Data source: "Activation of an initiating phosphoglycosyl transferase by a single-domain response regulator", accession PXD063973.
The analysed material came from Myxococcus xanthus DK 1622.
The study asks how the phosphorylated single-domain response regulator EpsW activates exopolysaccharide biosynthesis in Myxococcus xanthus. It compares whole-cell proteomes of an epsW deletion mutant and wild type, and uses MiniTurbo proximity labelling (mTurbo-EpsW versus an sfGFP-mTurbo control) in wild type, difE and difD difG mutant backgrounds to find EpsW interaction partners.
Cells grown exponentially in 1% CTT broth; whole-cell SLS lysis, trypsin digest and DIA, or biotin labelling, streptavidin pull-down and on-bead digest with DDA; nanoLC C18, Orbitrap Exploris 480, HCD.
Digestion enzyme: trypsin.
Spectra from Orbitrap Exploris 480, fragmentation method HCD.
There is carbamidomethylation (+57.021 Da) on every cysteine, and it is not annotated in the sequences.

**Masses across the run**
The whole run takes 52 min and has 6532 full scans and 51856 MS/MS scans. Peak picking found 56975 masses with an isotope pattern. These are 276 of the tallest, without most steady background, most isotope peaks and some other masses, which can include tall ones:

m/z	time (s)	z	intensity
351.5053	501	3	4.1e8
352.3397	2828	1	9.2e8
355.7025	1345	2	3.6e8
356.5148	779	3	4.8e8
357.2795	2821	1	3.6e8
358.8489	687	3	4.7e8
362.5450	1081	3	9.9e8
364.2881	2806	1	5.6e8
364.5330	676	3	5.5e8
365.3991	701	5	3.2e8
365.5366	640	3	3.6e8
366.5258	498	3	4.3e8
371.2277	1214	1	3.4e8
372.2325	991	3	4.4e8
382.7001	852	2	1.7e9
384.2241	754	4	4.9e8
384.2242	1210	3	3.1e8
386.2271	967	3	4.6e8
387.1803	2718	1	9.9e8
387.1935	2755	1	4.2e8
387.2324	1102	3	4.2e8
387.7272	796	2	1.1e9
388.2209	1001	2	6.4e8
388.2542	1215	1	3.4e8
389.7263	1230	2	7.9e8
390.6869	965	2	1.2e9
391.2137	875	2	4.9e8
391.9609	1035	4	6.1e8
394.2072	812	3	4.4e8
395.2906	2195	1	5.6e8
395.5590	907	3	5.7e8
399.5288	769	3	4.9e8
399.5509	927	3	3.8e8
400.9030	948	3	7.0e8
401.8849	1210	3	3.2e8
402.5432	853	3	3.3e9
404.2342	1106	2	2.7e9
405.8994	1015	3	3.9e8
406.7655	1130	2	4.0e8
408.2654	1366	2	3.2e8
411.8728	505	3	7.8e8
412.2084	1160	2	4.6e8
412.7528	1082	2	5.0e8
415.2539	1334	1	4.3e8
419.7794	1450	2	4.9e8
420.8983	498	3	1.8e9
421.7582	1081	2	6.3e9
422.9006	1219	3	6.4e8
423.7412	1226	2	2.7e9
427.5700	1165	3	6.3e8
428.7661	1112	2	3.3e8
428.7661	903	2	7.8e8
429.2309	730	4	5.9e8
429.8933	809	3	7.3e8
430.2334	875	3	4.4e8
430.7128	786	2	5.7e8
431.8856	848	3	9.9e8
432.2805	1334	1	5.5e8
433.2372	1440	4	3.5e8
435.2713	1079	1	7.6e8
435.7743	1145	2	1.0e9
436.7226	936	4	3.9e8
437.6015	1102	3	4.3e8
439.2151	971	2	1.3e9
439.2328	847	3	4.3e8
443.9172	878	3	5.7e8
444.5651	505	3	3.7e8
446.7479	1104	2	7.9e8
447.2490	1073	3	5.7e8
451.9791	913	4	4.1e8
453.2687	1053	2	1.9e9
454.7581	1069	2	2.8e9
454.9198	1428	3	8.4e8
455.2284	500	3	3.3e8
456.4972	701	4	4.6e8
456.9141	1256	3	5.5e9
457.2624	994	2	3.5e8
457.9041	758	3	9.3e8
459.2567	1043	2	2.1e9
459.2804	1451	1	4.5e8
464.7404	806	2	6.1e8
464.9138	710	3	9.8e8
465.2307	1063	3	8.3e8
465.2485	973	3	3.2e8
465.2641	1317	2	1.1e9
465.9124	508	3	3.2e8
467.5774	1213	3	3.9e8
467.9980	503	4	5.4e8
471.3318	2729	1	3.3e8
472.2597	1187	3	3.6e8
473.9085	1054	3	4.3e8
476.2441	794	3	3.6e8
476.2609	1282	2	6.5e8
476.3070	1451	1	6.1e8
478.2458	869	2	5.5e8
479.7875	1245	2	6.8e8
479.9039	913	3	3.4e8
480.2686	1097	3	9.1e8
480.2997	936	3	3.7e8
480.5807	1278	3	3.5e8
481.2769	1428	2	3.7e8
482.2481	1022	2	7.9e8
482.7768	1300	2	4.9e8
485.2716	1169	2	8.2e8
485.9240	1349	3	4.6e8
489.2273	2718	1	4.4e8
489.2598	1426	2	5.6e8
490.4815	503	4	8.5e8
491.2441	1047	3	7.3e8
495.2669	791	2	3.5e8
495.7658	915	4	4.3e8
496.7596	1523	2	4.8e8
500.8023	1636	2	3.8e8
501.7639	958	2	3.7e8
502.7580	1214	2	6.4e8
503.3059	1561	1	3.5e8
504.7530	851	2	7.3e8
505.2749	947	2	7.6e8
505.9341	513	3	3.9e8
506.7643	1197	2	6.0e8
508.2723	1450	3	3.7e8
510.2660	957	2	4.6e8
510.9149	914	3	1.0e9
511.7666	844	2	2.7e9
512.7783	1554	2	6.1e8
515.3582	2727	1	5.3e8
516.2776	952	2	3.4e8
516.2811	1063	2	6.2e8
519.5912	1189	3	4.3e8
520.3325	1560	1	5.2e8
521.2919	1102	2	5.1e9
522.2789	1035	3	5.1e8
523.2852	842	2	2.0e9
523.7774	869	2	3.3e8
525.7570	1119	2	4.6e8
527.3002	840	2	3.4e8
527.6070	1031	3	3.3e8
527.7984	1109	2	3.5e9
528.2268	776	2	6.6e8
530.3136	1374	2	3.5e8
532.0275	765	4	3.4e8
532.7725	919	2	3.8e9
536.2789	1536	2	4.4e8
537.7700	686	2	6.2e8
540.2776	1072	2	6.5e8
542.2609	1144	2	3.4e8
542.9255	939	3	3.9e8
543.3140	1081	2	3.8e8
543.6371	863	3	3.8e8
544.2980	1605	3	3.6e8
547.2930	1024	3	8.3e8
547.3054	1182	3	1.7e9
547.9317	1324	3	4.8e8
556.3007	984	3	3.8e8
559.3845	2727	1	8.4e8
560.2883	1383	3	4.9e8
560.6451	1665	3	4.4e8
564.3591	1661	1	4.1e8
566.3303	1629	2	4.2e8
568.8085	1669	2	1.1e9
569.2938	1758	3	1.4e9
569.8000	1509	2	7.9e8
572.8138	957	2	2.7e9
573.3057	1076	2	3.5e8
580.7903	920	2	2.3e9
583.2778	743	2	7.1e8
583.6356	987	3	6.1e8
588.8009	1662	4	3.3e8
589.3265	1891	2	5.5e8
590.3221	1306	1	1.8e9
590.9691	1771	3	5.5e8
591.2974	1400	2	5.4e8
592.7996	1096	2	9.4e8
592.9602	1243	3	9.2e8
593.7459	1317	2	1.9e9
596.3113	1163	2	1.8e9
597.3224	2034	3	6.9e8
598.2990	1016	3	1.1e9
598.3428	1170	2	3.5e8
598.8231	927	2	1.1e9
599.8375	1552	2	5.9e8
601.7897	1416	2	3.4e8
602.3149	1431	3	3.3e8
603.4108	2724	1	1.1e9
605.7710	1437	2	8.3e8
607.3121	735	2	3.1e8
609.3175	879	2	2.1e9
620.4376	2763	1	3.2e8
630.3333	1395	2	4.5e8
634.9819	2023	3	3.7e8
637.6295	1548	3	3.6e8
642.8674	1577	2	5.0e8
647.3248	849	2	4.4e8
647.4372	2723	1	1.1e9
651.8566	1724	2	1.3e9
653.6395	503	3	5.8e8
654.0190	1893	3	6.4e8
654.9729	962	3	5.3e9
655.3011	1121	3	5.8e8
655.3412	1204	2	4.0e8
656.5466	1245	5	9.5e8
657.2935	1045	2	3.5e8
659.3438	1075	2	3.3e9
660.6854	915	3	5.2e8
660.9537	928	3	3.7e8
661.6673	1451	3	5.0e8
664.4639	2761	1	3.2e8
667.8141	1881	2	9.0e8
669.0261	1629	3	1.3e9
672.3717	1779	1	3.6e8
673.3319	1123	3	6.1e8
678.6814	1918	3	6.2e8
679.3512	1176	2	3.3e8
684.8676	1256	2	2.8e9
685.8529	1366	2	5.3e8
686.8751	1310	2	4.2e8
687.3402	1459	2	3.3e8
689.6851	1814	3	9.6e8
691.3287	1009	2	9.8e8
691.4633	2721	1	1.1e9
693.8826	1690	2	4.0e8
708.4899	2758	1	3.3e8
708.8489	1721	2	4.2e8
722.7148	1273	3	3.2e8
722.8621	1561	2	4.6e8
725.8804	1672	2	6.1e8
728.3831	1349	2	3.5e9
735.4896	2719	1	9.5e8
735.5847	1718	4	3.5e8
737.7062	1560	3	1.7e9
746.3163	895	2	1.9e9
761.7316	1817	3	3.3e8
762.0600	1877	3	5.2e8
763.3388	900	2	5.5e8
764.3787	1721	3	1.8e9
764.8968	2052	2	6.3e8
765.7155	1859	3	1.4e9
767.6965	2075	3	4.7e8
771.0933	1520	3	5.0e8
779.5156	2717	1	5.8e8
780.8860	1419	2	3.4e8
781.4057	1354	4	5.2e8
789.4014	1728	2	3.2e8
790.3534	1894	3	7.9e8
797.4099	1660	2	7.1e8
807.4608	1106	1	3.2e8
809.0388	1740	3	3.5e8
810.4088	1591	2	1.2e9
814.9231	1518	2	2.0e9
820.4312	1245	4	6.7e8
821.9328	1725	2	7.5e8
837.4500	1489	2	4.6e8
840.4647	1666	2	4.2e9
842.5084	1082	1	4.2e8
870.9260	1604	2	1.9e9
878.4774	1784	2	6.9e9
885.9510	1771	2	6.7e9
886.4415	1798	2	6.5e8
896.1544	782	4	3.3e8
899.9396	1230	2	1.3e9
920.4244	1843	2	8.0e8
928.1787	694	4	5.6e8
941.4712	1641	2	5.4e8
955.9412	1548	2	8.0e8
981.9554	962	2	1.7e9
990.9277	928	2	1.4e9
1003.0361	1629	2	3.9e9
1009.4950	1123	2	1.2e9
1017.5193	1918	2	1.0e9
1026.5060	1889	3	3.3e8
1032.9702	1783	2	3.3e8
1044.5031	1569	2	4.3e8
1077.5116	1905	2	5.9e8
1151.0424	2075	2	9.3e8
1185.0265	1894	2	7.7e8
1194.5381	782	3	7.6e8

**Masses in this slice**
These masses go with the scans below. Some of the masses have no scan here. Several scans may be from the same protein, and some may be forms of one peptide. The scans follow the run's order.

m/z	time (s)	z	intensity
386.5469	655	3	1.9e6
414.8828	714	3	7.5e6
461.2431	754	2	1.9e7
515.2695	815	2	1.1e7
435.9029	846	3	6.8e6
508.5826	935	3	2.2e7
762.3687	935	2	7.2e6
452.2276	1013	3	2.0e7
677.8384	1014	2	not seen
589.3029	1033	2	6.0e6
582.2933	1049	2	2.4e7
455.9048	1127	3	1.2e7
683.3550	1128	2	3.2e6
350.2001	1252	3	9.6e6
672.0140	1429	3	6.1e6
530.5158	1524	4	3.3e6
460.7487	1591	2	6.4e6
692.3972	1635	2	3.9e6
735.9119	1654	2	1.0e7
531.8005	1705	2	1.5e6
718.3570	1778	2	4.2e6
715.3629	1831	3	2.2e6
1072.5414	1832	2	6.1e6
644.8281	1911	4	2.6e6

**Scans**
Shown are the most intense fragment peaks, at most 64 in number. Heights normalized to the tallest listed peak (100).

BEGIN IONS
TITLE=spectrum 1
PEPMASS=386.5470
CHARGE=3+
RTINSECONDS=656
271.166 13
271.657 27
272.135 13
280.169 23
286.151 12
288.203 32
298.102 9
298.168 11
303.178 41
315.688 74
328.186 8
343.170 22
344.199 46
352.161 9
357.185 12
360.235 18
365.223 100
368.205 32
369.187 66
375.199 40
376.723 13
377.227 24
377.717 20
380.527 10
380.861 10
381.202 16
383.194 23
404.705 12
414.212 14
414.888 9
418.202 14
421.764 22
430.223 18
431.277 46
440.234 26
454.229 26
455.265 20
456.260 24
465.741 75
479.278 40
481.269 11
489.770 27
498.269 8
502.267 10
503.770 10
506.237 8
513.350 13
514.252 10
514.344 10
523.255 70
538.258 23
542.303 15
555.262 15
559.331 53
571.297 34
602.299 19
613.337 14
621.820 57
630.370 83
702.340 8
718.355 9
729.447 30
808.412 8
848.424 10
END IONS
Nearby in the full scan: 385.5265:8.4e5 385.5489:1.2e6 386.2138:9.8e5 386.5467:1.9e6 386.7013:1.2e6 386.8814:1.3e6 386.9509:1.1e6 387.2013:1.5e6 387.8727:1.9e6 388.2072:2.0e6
Possible peptides:
* EADIVAQAGRK (prob. 0.99)
Protein: Protein translocase subunit SecA (secA, Q1D1H8)
Marked peaks: {"271.657": "y5-NH3++", "280.169": "y5++", "298.102": "b3-H2O+", "315.688": "y6++", "328.186": "internal DIV", "360.235": "y3+", "365.223": "y7++", "421.764": "y8++", "431.277": "y4+", "479.278": "y9++", "542.303": "y5-NH3+", "559.331": "y5+", "613.337": "y6-NH3+", "630.370": "y6+"}
Probable co-eluting peptide: RGELFDHQR (3+), giving y2+ 303.178, y3+ 440.234, b4+ 456.260, y4+ 555.262, b6+ 718.355

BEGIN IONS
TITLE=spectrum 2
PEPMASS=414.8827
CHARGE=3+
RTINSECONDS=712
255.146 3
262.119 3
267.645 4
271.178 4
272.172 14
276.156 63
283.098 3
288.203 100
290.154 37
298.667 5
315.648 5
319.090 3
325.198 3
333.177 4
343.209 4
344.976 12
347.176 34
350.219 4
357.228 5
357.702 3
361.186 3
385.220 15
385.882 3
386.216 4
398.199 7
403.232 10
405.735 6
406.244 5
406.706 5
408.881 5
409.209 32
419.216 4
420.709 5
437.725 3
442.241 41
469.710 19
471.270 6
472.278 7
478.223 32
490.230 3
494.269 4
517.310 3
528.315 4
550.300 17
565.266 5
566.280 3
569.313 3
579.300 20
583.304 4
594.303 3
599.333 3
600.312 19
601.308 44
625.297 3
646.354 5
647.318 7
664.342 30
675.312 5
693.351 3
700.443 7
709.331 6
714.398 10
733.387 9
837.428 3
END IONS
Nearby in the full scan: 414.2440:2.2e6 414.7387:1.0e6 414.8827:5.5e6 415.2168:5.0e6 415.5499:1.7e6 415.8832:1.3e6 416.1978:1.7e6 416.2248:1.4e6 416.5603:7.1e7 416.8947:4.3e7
Possible peptides:
* RVEGHNFDIR (prob. 0.99)
Protein: Protein translocase subunit SecA (secA, Q1D1H8)
Marked peaks: {"262.119": "internal NF", "271.178": "y2-NH3+", "288.203": "y2+", "290.154": "b5++", "347.176": "b6++", "357.228": "a3+", "385.220": "b3+", "403.232": "y3+", "408.881": "precursor-H2O+++", "409.209": "precursor-NH3+++", "420.709": "b7++", "442.241": "b4+", "469.710": "b8-NH3++", "478.223": "b8++", "490.230": "internal NFDI", "550.300": "y4+", "579.300": "b5+", "647.318": "y5-NH3+", "664.342": "y5+"}

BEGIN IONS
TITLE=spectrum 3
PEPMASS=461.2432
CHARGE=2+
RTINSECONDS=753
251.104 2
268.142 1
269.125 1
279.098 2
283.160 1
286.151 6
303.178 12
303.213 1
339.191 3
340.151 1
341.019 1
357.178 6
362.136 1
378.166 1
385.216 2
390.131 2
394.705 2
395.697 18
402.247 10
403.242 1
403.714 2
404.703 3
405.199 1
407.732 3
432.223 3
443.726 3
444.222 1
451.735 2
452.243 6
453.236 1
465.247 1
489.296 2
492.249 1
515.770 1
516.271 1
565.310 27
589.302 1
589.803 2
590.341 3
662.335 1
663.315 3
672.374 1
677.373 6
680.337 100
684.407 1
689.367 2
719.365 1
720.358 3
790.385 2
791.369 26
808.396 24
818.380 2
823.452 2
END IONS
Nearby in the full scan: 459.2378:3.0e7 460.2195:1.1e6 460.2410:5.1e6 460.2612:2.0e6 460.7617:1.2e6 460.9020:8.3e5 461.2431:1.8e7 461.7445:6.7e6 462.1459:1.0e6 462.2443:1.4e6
Possible peptides:
* LQDYVQR (prob. 0.99)
Protein: Protein translocase subunit SecA (secA, Q1D1H8)
Marked peaks: {"251.104": "internal DY-CO", "279.098": "internal DY", "283.160": "y4++", "286.151": "y2-NH3+", "303.178": "y2+", "340.151": "b3-NH3+", "357.178": "b3+", "378.166": "internal DYV", "385.216": "y3-NH3+", "395.697": "y6-H2O++", "402.247": "y3+", "404.703": "y6++", "452.243": "precursor-H2O++", "565.310": "y4+", "663.315": "y5-NH3+", "680.337": "y5+", "790.385": "y6-H2O+", "791.369": "y6-NH3+", "808.396": "y6+"}

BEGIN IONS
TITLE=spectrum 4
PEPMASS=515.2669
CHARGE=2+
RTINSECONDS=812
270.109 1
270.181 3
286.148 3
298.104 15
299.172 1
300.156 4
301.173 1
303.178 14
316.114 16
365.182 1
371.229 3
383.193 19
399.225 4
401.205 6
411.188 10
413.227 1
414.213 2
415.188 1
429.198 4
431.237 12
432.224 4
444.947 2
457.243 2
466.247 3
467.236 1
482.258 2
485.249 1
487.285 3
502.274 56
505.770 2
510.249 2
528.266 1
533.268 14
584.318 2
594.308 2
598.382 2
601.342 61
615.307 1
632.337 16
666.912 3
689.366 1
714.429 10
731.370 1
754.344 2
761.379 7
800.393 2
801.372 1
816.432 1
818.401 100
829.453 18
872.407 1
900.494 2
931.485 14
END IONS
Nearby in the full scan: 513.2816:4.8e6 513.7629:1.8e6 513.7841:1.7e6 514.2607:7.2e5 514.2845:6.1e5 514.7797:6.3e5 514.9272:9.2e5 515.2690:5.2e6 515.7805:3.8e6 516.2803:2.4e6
Compared with scan 1, the neutral mass is about 128.10 Da lighter. Shifted by that mass, divided by the ion's charge: that scan's y4+ to 303.178 (y3+ here), y5+ to 431.237 (y4+ here), y6+ to 502.274 (y5+ here), y7++ to 301.173 (y6++ here).
Possible peptides:
* EADIVAQAGR (prob. 0.90)
Protein: Protein translocase subunit SecA (secA, Q1D1H8)
Marked peaks: {"286.148": "y3-NH3+", "298.104": "b3-H2O+", "299.172": "internal VAQ", "300.156": "internal ADI", "301.173": "y6++", "303.178": "y3+", "316.114": "b3+", "399.225": "internal ADIV", "401.205": "a4+", "411.188": "b4-H2O+", "413.227": "y4-H2O+", "414.213": "y4-NH3+", "429.198": "b4+", "431.237": "y4+", "485.249": "y5-NH3+", "502.274": "y5+", "528.266": "b5+", "584.318": "y6-NH3+", "601.342": "y6+", "714.429": "y7+", "829.453": "y8+", "900.494": "y9+"}

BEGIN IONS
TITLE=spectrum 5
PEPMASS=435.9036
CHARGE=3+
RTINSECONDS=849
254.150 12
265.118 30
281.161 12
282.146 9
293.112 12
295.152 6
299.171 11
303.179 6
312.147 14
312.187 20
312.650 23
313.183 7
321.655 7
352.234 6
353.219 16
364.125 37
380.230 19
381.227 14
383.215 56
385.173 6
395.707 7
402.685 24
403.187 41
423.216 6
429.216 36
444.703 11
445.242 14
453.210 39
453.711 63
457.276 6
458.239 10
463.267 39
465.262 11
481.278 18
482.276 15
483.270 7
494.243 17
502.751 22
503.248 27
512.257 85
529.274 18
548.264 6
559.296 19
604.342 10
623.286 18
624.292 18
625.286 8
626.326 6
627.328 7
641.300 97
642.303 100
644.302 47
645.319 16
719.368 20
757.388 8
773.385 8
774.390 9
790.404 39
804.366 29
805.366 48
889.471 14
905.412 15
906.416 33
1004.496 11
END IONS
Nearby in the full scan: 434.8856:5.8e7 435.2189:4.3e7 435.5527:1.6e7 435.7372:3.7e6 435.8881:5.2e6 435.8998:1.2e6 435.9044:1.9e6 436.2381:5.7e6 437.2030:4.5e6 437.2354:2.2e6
Possible peptides:
* KGAVTISTNMAGR (prob. 0.90)
Protein: Protein translocase subunit SecA (secA, Q1D1H8)
Marked peaks: {"303.179": "y3+", "457.276": "b5+", "529.274": "b11-NH3++", "548.264": "y5+"}
Probable co-eluting peptide: QGLVTYEEAHR (3+), giving b3+ 299.171, y3+ 383.215, y4+ 512.257, y5+ 641.300, y6+ 804.366, y7+ 905.412

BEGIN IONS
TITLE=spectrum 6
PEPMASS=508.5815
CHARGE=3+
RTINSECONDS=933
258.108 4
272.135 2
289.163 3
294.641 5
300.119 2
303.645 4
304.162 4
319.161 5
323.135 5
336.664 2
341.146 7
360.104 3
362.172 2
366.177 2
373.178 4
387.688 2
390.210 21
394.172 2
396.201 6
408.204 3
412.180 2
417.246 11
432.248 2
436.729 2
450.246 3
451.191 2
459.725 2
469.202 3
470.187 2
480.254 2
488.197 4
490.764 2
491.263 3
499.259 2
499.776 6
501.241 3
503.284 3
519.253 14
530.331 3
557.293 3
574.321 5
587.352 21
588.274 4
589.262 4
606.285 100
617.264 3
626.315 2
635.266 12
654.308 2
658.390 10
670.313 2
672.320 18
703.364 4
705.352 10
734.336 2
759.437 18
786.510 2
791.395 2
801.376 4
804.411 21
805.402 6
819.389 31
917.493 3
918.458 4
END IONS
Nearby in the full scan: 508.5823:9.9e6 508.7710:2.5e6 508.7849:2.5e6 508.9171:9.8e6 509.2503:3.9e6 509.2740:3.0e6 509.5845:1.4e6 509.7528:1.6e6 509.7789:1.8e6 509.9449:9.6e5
Possible peptides:
* ALKDEDFVSETNR (prob. 0.99)
Protein: Protein translocase subunit SecA (secA, Q1D1H8)
Marked peaks: {"272.135": "y2-NH3+", "289.163": "y2+", "294.641": "y5-H2O++", "303.645": "y5++", "336.664": "b6++", "360.104": "internal DED", "362.172": "internal DFV", "390.210": "y3+", "488.197": "internal KDED", "501.241": "y4-H2O+", "519.253": "y4+", "557.293": "b5+", "588.274": "y5-H2O+", "589.262": "y5-NH3+", "606.285": "y5+", "654.308": "b6-H2O+", "670.313": "y11++", "672.320": "b6+", "705.352": "y6+", "791.395": "a7+", "801.376": "b7-H2O+", "819.389": "b7+", "918.458": "b8+"}

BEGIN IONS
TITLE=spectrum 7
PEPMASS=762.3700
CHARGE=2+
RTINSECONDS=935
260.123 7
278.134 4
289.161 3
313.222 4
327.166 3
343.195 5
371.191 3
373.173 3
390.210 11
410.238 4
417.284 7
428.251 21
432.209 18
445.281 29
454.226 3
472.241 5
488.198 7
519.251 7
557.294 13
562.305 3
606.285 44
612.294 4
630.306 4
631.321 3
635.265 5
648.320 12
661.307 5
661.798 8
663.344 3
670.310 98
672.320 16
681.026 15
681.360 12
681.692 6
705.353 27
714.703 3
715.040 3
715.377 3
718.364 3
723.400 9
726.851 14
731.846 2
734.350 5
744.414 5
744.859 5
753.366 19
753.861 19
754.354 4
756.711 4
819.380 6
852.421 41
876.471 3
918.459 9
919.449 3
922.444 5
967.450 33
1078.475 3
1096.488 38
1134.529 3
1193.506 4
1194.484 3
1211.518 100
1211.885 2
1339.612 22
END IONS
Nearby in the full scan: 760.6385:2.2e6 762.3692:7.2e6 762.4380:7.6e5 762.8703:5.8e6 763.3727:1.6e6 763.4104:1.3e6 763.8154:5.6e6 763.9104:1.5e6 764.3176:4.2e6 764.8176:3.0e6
Same neutral mass as scan 6, in a different charge state and at about the same time. Recurring here: that scan's b7+, b8+, y2+, y3+, y4+, y5+, y6+ and y11++.
Possible peptides:
* ALKDEDFVSETNR (prob. 0.99)
Protein: Protein translocase subunit SecA (secA, Q1D1H8)
Marked peaks: {"289.161": "y2+", "313.222": "b3+", "373.173": "internal KDE", "390.210": "y3+", "410.238": "b4-H2O+", "428.251": "b4+", "488.198": "internal KDED", "519.251": "y4+", "557.294": "b5+", "606.285": "y5+", "661.307": "y11-H2O++", "661.798": "y11-NH3++", "670.310": "y11++", "672.320": "b6+", "705.353": "y6+", "726.851": "y12++", "753.366": "precursor-H2O++", "753.861": "precursor-NH3++", "819.380": "b7+", "852.421": "y7+", "918.459": "b8+", "967.450": "y8+", "1078.475": "y9-H2O+", "1096.488": "y9+", "1134.529": "b10+", "1193.506": "y10-H2O+", "1194.484": "y10-NH3+", "1211.518": "y10+", "1339.612": "y11+"}

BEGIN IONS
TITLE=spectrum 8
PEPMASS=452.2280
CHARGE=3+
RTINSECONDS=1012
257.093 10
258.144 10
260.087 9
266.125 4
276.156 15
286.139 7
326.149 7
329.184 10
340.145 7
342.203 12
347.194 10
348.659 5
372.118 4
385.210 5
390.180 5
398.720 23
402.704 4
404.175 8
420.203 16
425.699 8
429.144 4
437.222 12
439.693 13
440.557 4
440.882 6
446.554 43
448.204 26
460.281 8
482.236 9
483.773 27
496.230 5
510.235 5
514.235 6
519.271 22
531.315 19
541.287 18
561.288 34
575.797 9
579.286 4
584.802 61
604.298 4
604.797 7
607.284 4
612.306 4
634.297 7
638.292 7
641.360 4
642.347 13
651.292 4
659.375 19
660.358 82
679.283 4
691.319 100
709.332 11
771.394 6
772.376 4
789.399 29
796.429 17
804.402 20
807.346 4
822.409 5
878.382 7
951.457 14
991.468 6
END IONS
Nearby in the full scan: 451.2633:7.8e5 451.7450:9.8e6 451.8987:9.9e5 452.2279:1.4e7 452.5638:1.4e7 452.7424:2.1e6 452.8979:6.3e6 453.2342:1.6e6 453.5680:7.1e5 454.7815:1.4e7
Possible peptides:
* WSDGLHQAIEAK (prob. 0.98)
Protein: Protein translocase subunit SecA (secA, Q1D1H8)
Marked peaks: {"260.087": "internal SDG", "266.125": "internal HQ", "286.139": "internal DGL", "329.184": "y3-H2O+", "347.194": "y3+", "348.659": "b6++", "385.210": "internal AIEA", "398.720": "y7++", "404.175": "b7-NH3++", "439.693": "b8-NH3++", "446.554": "precursor-NH3+++", "448.204": "b8++", "460.281": "y4+", "483.773": "y9++", "531.315": "y5+", "541.287": "y10++", "575.797": "y11-H2O++", "584.802": "y11++", "641.360": "y6-H2O+", "642.347": "y6-NH3+", "659.375": "y6+", "796.429": "y7+", "807.346": "b7-NH3+", "878.382": "b8-NH3+", "991.468": "b9-NH3+"}
Probable co-eluting peptide: LEVLGDEK (2+), giving y2+ 276.156, b3+ 342.203, y5+ 561.288, y6+ 660.358, y7+ 789.399

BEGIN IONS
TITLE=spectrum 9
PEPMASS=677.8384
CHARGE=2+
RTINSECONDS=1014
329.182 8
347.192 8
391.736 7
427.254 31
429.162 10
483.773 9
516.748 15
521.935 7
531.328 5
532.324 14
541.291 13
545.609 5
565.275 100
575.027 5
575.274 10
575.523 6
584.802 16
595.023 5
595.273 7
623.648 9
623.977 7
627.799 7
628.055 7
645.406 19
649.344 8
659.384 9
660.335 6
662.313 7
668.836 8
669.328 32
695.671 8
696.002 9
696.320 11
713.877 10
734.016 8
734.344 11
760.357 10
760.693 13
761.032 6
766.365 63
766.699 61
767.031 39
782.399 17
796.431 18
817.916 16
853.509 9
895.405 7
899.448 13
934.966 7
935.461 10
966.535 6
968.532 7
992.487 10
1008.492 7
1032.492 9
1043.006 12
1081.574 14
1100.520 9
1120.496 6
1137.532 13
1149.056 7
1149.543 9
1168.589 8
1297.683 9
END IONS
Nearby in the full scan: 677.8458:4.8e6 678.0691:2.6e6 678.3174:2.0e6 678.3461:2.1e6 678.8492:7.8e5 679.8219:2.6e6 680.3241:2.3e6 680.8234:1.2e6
The same neutral mass as scan 8, in a different charge state and at about the same time. The peaks in common include that scan's y3+, y6+, y7+, y9++, y10++ and y11++.
Possible peptides:
* WSDGLHQAIEAK (prob. 0.99)
Protein: Protein translocase subunit SecA (secA, Q1D1H8)
Marked peaks: {"329.182": "y3-H2O+", "347.192": "y3+", "483.773": "y9++", "541.291": "y10++", "584.802": "y11++", "659.384": "y6+", "668.836": "precursor-H2O++", "669.328": "precursor-NH3++", "696.320": "b6+", "796.431": "y7+", "895.405": "b8+", "966.535": "y9+", "1008.492": "b9+", "1081.574": "y10+", "1120.496": "b10-NH3+", "1137.532": "b10+", "1168.589": "y11+"}

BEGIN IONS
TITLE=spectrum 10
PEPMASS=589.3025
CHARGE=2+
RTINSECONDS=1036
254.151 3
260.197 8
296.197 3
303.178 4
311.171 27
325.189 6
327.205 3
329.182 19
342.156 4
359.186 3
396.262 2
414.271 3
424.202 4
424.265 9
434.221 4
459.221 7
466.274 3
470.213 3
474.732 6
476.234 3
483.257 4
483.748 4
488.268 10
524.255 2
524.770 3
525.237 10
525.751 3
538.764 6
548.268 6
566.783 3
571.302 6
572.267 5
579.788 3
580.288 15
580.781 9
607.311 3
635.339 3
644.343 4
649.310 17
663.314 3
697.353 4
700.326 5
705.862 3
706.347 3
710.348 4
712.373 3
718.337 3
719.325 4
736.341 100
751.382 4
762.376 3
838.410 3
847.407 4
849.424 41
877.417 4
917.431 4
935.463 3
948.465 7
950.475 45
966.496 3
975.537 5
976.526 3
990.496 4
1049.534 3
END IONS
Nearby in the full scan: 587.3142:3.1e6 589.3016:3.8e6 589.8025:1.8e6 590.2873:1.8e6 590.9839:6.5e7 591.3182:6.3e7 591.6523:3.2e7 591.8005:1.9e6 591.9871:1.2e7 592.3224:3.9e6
Possible peptides:
* GAVTISTNMAGR (prob. 0.99)
Protein: Protein translocase subunit SecA (secA, Q1D1H8)
Marked peaks: {"303.178": "y3+", "311.171": "b4-H2O+", "329.182": "b4+", "434.221": "y4+", "649.310": "y6+", "718.337": "y7-H2O+", "736.341": "y7+", "849.424": "y8+", "950.475": "y9+", "1049.534": "y10+"}

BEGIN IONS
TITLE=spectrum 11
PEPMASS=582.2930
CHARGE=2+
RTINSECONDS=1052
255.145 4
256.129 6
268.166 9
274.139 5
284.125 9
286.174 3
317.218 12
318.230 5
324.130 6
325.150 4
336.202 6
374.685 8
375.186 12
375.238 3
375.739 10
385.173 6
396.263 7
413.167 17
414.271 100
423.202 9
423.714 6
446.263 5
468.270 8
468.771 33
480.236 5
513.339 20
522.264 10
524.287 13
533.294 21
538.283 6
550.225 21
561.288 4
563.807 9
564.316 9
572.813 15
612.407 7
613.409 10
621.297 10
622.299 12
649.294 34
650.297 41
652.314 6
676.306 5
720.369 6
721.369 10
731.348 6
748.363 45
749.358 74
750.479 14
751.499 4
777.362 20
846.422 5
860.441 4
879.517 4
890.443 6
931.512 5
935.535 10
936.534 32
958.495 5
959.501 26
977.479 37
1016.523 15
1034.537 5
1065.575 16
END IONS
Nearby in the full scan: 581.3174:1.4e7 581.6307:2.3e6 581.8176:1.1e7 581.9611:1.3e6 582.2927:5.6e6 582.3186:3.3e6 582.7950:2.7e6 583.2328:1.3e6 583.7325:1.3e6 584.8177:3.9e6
Possible peptides:
* SVSLTDDGIEK (prob. 0.90)
Protein: Protein translocase subunit SecA (secA, Q1D1H8)
Marked peaks: {"256.129": "b3-H2O+", "274.139": "b3+", "446.263": "y4+", "480.236": "y9-H2O++", "561.288": "y5+", "777.362": "y7+", "890.443": "y8+", "977.479": "y9+"}

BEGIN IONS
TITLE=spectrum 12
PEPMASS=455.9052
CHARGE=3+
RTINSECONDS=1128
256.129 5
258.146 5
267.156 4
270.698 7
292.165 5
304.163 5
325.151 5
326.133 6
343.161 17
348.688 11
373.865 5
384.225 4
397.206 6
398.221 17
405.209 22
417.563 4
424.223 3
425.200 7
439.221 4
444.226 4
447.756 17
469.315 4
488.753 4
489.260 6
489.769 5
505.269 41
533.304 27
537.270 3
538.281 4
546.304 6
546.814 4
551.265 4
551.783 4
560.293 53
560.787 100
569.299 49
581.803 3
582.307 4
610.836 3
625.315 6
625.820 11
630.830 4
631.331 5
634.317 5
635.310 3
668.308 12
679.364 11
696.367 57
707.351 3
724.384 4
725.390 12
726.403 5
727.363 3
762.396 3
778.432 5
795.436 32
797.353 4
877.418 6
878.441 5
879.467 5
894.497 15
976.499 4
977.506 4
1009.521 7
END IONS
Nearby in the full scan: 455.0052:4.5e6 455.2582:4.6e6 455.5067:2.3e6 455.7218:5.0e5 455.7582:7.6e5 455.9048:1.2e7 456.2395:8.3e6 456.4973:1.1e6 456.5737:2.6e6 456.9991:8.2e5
Possible peptides:
* DLQDVVYKTER (prob. 0.99)
Protein: Protein translocase subunit SecA (secA, Q1D1H8)
Marked peaks: {"267.156": "y4++", "292.165": "internal YK", "304.163": "y2+", "343.161": "internal QDV", "348.688": "y5++", "398.221": "y6++", "405.209": "y3+", "417.563": "y10+++", "447.756": "y7++", "505.269": "y8++", "533.304": "y4+", "560.293": "y9-H2O++", "560.787": "y9-NH3++", "569.299": "y9++", "696.367": "y5+", "795.436": "y6+", "894.497": "y7+", "1009.521": "y8+"}

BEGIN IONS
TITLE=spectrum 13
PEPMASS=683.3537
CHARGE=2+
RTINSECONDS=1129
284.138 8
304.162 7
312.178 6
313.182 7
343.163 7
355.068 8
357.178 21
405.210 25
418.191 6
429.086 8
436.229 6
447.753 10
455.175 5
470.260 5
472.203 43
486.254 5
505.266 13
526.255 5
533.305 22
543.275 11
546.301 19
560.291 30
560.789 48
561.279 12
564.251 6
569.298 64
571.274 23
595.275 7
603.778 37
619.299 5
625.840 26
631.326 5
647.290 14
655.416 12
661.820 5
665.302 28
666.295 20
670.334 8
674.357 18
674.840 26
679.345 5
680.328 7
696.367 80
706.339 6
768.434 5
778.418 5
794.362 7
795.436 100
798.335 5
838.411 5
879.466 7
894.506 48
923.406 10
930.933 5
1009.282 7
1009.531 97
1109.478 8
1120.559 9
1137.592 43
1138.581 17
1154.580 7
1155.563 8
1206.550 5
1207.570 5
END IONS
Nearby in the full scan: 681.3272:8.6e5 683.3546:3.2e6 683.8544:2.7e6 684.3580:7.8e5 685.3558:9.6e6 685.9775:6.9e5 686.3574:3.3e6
The same neutral mass as scan 12, at another charge and at about the same time. Shared peaks include that scan's y4+, y5+, y6+, y7+, y7++, y8+, y8++ and y9++.
Possible peptides:
* DLQDVVYKTER (prob. 0.99)
Protein: Protein translocase subunit SecA (secA, Q1D1H8)
Marked peaks: {"304.162": "y2+", "343.163": "internal QDV", "357.178": "b3+", "405.210": "y3+", "447.753": "y7++", "455.175": "b4-NH3+", "472.203": "b4+", "505.266": "y8++", "533.305": "y4+", "543.275": "a5+", "560.291": "y9-H2O++", "560.789": "y9-NH3++", "569.298": "y9++", "571.274": "b5+", "625.840": "y10++", "670.334": "b6+", "674.840": "precursor-NH3++", "679.345": "y5-NH3+", "696.367": "y5+", "778.418": "y6-NH3+", "795.436": "y6+", "894.506": "y7+", "1009.531": "y8+", "1120.559": "y9-NH3+", "1137.592": "y9+"}

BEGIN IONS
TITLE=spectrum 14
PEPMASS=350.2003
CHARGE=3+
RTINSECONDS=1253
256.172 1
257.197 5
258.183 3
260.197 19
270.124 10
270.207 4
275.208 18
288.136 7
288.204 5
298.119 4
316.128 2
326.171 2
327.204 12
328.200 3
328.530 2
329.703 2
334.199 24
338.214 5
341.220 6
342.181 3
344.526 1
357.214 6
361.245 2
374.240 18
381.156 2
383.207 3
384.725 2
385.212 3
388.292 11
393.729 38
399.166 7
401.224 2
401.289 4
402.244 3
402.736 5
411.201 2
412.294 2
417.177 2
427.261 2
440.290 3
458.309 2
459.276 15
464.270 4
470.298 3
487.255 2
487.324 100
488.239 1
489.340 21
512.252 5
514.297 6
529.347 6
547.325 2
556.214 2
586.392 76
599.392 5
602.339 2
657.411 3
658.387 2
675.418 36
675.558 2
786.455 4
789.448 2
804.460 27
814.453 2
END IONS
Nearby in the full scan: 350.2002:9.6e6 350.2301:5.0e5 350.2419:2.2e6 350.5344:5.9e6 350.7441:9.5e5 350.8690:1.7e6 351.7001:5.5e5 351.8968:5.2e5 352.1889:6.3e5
Possible peptides:
* MIEWTLKK (prob. 0.99)
Protein: Protein translocase subunit SecA (secA, Q1D1H8)
Marked peaks: {"257.197": "y2-H2O+", "258.183": "y2-NH3+", "275.208": "y2+", "329.703": "y5-NH3++", "338.214": "y5++", "344.526": "precursor-NH3+++", "388.292": "y3+", "393.729": "y6-H2O++", "399.166": "internal EWT-H2O", "402.736": "y6++", "417.177": "internal EWT", "459.276": "y7++", "489.340": "y4+", "657.411": "y5-H2O+", "658.387": "y5-NH3+", "675.418": "y5+", "786.455": "y6-H2O+", "804.460": "y6+"}

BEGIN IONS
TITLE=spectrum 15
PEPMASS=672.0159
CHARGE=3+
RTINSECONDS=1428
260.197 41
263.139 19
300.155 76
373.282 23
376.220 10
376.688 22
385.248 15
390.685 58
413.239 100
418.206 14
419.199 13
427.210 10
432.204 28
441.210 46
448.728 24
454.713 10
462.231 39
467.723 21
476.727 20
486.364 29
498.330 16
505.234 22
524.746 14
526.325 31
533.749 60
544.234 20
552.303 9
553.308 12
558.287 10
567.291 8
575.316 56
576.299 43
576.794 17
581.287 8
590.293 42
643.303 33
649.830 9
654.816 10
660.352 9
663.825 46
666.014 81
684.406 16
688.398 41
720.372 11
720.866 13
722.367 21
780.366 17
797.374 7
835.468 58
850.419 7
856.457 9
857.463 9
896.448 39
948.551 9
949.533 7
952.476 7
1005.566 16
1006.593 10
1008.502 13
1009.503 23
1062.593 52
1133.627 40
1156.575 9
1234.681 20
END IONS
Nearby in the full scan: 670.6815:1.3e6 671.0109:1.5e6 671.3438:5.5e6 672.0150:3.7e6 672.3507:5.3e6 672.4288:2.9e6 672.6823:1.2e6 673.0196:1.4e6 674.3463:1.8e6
Possible peptides:
* EREEVHTAGGLFIIGTER (prob. 0.99)
Protein: Protein translocase subunit SecA (secA, Q1D1H8)
Marked peaks: {"385.248": "internal IIGT", "390.685": "b6++", "432.204": "b7-H2O++", "441.210": "b7++", "462.231": "y4+", "467.723": "b8-H2O++", "476.727": "b8++", "505.234": "b9++", "524.746": "b10-H2O++", "533.749": "b10++", "544.234": "b4+", "558.287": "y5-NH3+", "575.316": "y5+", "581.287": "b11-H2O++", "590.293": "b11++", "643.303": "b5+", "654.816": "b12-H2O++", "663.825": "b12++", "666.014": "precursor-H2O+++", "688.398": "y6+", "720.372": "b13++", "780.366": "b6+", "835.468": "y7+", "948.551": "y8+", "1005.566": "y9+", "1062.593": "y10+", "1133.627": "y11+", "1234.681": "y12+"}

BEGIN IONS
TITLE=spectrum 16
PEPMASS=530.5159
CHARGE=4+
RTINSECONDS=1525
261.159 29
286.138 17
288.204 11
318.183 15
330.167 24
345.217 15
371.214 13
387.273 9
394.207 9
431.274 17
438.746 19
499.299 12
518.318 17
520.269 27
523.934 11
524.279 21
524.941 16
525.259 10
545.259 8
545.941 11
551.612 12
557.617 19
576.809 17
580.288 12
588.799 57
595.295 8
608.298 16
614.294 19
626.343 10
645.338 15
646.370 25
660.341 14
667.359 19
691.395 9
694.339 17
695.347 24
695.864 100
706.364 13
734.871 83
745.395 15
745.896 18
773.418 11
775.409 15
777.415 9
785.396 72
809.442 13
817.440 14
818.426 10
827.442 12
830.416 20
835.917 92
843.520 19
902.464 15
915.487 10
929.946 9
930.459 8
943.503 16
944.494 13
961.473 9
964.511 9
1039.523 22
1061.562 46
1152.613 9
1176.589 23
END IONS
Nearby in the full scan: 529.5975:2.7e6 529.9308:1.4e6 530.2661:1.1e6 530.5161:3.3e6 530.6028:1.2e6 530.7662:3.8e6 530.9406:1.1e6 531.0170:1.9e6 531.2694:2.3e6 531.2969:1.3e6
Possible peptides:
* FLGMTTGCVLHELNDKQR (prob. 0.99)
Protein: Protein translocase subunit SecA (secA, Q1D1H8)
Marked peaks: {"261.159": "b2+", "318.183": "b3+", "431.274": "y3+", "520.269": "y8++", "523.934": "y13+++", "557.617": "y14+++", "576.809": "y9++", "626.343": "y10++", "660.341": "y5+", "706.364": "y11++", "734.871": "y12++", "773.418": "y6+", "785.396": "y13++", "835.917": "y14++", "902.464": "y7+", "929.946": "y16++", "1039.523": "y8+", "1152.613": "y9+"}
Probable co-eluting peptide: VVTLDPFDDKQLAK (3+), giving y7+ 817.440, y8+ 964.511, y9+ 1061.562, y10+ 1176.589

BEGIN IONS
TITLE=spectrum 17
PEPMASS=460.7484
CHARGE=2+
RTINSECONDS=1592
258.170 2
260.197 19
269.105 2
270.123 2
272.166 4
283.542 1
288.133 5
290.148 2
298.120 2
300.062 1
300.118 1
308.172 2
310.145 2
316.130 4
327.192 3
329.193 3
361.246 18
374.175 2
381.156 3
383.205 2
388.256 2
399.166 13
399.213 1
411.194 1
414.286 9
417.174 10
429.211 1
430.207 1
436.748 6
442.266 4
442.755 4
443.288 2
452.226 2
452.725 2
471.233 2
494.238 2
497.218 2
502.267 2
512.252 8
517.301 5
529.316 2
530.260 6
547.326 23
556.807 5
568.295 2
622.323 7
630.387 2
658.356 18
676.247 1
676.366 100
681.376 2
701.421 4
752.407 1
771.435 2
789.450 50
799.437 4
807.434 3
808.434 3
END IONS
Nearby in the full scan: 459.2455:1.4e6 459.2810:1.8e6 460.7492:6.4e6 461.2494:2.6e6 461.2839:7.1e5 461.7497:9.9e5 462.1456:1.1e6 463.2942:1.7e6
Relative to scan 14, this peptide measures about 128.10 Da lighter. Shifted by that mass: that scan's y3+ to 260.197 (y2+ here), y4+ to 361.246 (y3+ here), y5+ to 547.326 (y4+ here), y6+ to 676.366 (y5+ here).
Possible peptides:
* MIEWTLK (prob. 0.99)
Protein: Protein translocase subunit SecA (secA, Q1D1H8)
Marked peaks: {"260.197": "y2+", "270.123": "internal WT-H2O", "288.133": "internal WT", "298.120": "internal EW-H2O", "316.130": "internal EW", "361.246": "y3+", "374.175": "b3+", "399.166": "internal EWT-H2O", "417.174": "internal EWT", "429.211": "internal IEW", "529.316": "y4-H2O+", "530.260": "internal IEWT", "547.326": "y4+", "658.356": "y5-H2O+", "676.366": "y5+", "771.435": "y6-H2O+", "789.450": "y6+"}
Probable co-eluting peptide: GIHYPIALEGALK (3+), giving b3+ 308.172, y4+ 388.256, b4+ 471.233, y5+ 517.301, y6+ 630.387, b6+ 681.376, y7+ 701.421, b7+ 752.407

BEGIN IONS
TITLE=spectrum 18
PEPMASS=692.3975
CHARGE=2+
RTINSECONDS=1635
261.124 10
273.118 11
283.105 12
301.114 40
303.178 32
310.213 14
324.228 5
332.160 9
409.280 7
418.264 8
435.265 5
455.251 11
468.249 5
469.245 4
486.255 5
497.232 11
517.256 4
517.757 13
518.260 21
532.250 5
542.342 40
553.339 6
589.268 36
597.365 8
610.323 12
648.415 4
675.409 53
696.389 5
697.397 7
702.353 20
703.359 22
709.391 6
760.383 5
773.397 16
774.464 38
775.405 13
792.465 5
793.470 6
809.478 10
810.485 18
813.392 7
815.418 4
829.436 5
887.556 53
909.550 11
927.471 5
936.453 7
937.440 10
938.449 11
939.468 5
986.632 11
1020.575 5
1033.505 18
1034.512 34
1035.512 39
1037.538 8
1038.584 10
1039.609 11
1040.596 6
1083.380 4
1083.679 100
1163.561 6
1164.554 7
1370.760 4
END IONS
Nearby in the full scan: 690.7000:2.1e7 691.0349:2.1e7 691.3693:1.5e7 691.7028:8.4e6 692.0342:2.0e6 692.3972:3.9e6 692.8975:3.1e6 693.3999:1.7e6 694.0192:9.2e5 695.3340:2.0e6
Possible peptides:
* N[Deamidated]GQPVLVGTVSIAK (prob. 0.85)
Protein: Protein translocase subunit SecA (secA, Q1D1H8)
Marked peaks: {"273.118": "a3+", "283.105": "b3-H2O+", "301.114": "b3+", "310.213": "internal PVL", "409.280": "internal PVLV", "418.264": "y4+", "497.232": "b5+", "542.342": "y11++", "597.365": "y12-H2O++", "610.323": "b6+", "675.409": "y7+", "709.391": "b7+", "774.464": "y8+", "887.556": "y9+", "986.632": "y10+", "1083.679": "y11+"}

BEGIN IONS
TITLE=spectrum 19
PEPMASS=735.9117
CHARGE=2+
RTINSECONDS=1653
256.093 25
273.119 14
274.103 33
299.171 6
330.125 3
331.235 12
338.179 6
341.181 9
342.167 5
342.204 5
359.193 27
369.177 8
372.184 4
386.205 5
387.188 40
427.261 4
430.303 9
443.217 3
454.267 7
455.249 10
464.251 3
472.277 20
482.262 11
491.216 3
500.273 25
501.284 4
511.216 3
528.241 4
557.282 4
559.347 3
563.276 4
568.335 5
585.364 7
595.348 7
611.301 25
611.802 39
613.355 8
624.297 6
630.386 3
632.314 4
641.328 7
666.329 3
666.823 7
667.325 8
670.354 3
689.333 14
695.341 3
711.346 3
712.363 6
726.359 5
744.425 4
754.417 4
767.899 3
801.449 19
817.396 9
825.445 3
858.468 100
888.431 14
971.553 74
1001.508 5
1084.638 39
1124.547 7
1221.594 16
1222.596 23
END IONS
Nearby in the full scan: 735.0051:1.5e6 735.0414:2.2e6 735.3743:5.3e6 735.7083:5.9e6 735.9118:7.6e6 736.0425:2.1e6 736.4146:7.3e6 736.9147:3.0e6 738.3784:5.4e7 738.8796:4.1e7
Possible peptides:
* GTDILLGGNAEVLAK (prob. 0.99)
Protein: Protein translocase subunit SecA (secA, Q1D1H8)
Marked peaks: {"256.093": "b3-H2O+", "274.103": "b3+", "331.235": "y3+", "342.204": "internal DIL", "359.193": "a4+", "369.177": "b4-H2O+", "387.188": "b4+", "430.303": "y4+", "472.277": "a5+", "482.262": "b5-H2O+", "500.273": "b5+", "559.347": "y5+", "585.364": "a6+", "595.348": "b6-H2O+", "613.355": "b6+", "630.386": "y6+", "744.425": "y7+", "801.449": "y8+", "858.468": "y9+", "971.553": "y10+", "1084.638": "y11+"}
Probable co-eluting peptide: LNAEELIAQPPTEAMKEYR (3+), giving b3+ 299.171, y5+ 726.359, y9+ 1124.547, y10+ 1221.594

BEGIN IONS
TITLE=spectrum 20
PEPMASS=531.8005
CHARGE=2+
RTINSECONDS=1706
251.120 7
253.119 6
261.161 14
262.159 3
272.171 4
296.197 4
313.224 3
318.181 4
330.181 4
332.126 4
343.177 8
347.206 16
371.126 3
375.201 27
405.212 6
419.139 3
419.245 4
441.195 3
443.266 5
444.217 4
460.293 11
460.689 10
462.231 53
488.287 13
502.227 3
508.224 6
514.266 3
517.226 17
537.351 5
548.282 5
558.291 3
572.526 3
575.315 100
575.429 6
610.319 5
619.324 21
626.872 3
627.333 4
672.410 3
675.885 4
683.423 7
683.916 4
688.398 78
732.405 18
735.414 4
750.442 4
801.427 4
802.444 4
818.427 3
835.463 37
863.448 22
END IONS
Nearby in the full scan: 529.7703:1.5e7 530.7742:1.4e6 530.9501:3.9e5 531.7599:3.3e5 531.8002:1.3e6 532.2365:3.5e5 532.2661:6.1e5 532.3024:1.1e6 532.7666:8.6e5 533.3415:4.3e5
Against scan 15, this peptide measures about 951.44 Da lighter. Recurring here: scan 15's y4+, y5+, y6+ and y7+.
Possible peptides:
* GGLFIIGTER (prob. 0.99)
Protein: Protein translocase subunit SecA (secA, Q1D1H8)
Marked peaks: {"261.161": "internal LF", "318.181": "internal GLF", "347.206": "a4+", "375.201": "b4+", "405.212": "y3+", "444.217": "y4-H2O+", "460.293": "a5+", "462.231": "y4+", "488.287": "b5+", "558.291": "y5-NH3+", "575.315": "y5+", "688.398": "y6+", "835.463": "y7+"}

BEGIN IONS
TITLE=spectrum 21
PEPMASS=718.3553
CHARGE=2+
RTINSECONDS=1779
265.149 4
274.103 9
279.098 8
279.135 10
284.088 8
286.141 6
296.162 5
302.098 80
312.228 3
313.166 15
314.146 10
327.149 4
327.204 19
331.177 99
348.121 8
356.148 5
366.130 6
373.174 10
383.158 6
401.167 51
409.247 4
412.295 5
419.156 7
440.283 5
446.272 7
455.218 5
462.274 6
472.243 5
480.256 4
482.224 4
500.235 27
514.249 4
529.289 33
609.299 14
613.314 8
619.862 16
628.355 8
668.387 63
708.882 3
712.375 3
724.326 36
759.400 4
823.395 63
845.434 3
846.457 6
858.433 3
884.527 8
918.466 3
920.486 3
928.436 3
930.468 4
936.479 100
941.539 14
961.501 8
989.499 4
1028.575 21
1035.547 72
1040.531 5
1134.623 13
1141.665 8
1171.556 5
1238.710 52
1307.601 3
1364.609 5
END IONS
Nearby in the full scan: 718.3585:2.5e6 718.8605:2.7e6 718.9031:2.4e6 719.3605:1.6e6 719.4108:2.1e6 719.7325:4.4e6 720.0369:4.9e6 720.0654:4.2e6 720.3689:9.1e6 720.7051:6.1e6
Possible peptides:
* DGEVVIVDEFTGR (prob. 0.99)
Protein: Protein translocase subunit SecA (secA, Q1D1H8)
Marked peaks: {"274.103": "a3+", "284.088": "b3-H2O+", "286.141": "internal GEV", "302.098": "b3+", "312.228": "internal VVI", "373.174": "a4+", "383.158": "b4-H2O+", "401.167": "b4+", "472.243": "a5+", "480.256": "y4+", "482.224": "b5-H2O+", "500.235": "b5+", "609.299": "y5+", "613.314": "b6+", "724.326": "y6+", "823.395": "y7+", "918.466": "y8-H2O+", "936.479": "y8+", "1035.547": "y9+", "1134.623": "y10+"}
Probable co-eluting peptide: TPPLSGPILDGITR (2+), giving b3+ 296.162, b4+ 409.247, y4+ 446.272, y9+ 941.539, y10+ 1028.575, y11+ 1141.665, y12+ 1238.710

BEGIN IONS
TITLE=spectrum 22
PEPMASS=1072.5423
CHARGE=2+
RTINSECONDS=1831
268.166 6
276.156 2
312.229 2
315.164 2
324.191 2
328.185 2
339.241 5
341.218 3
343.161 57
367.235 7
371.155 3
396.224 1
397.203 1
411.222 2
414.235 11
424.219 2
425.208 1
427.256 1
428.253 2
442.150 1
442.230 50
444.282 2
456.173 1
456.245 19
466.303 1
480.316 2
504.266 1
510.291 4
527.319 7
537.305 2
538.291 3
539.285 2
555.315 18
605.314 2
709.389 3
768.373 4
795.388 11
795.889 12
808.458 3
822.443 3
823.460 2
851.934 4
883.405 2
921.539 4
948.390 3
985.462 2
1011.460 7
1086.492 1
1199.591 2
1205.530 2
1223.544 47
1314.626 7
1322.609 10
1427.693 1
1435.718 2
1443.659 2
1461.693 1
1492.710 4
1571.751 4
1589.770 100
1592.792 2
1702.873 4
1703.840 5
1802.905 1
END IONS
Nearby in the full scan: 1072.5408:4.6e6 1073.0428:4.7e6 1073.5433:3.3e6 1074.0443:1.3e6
Possible peptides:
* VDQVIPGLVPDQDYTLDEK (prob. 0.99)
Protein: Protein translocase subunit SecA (secA, Q1D1H8)
Marked peaks: {"268.166": "internal IPG", "276.156": "y2+", "315.164": "a3+", "341.218": "internal QVI", "343.161": "b3+", "367.235": "internal VIPG", "414.235": "a4+", "424.219": "b4-H2O+", "425.208": "b4-NH3+", "442.230": "b4+", "456.173": "internal PDQD", "456.245": "internal DQVI", "504.266": "y4+", "527.319": "a5+", "537.305": "b5-H2O+", "538.291": "b5-NH3+", "555.315": "b5+", "605.314": "y5+", "709.389": "b7+", "768.373": "y6+", "795.388": "y14++", "795.889": "y14++ 13C", "851.934": "y15++", "883.405": "y7+", "921.539": "b9+", "1011.460": "y8+", "1205.530": "y10-H2O+", "1223.544": "y10+", "1322.609": "y11+", "1492.710": "y13+", "1571.751": "y14-H2O+", "1589.770": "y14+"}

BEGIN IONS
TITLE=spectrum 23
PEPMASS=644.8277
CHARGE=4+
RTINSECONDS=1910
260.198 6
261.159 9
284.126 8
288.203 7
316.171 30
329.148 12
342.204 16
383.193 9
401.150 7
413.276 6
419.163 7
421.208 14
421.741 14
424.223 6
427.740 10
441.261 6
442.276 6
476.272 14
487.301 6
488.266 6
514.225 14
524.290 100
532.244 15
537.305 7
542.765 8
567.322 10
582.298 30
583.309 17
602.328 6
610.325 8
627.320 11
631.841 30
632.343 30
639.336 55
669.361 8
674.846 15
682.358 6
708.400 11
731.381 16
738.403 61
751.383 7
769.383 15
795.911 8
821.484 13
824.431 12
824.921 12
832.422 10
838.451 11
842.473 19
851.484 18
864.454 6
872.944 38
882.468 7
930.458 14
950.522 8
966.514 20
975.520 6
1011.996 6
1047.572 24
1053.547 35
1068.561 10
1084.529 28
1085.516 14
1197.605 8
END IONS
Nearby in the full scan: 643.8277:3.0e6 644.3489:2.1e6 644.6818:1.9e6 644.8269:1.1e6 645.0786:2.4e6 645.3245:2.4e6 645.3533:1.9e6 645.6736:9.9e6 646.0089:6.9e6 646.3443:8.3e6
Possible peptides:
* LGVGNLYDPGEIEMLHHVDQALR (prob. 0.99)
Protein: Protein translocase subunit SecA (secA, Q1D1H8)
Marked peaks: {"284.126": "internal PGE", "288.203": "y2+", "424.223": "b5-NH3+", "487.301": "y4+", "488.266": "y8++", "537.305": "b6-NH3+", "582.298": "y15+++", "602.328": "y5+", "610.325": "y10++", "674.846": "y11++", "731.381": "y12++", "795.911": "y13++", "824.431": "y14++", "832.422": "b8+", "838.451": "y7+", "872.944": "y15++", "930.458": "y16++", "975.520": "y8+", "1011.996": "y17++"}

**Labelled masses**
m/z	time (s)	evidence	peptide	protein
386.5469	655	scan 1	EADIVAQAGRK	secA
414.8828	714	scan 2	RVEGHNFDIR	secA
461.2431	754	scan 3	LQDYVQR	secA
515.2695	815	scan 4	EADIVAQAGR	secA
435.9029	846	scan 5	KGAVTISTNMAGR	secA
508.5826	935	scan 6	ALKDEDFVSETNR	secA
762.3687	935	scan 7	ALKDEDFVSETNR	secA
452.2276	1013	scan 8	WSDGLHQAIEAK	secA
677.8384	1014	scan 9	WSDGLHQAIEAK	secA
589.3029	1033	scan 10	GAVTISTNMAGR	secA
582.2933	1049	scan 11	SVSLTDDGIEK	secA
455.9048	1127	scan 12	DLQDVVYKTER	secA
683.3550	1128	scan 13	DLQDVVYKTER	secA
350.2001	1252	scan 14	MIEWTLKK	secA
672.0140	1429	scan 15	EREEVHTAGGLFIIGTER	secA
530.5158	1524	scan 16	FLGMTTGCVLHELNDKQR	secA
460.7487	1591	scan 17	MIEWTLK	secA
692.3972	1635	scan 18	N[Deamidated]GQPVLVGTVSIAK	secA
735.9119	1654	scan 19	GTDILLGGNAEVLAK	secA
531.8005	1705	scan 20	GGLFIIGTER	secA
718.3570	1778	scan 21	DGEVVIVDEFTGR	secA
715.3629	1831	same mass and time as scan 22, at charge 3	VDQVIPGLVPDQDYTLDEK	secA
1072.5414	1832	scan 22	VDQVIPGLVPDQDYTLDEK	secA
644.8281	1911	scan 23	LGVGNLYDPGEIEMLHHVDQALR	secA

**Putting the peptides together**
- Scans 1, 2, 3, 4, 5, 6, 7, 8, 9, 10, 11, 12, 13, 14, 15, 16, 17, 18, 19, 20, 21, 22 and 23: 20 peptides of Protein translocase subunit SecA (secA, Q1D1H8). These scans cover residues 1-8, 37-49, 149-166, 195-201, 239-257, 260-270, 275-297, 312-324, 331-342, 404-414, 430-443, 469-506, 555-572 and 644-653 of its 940 residues.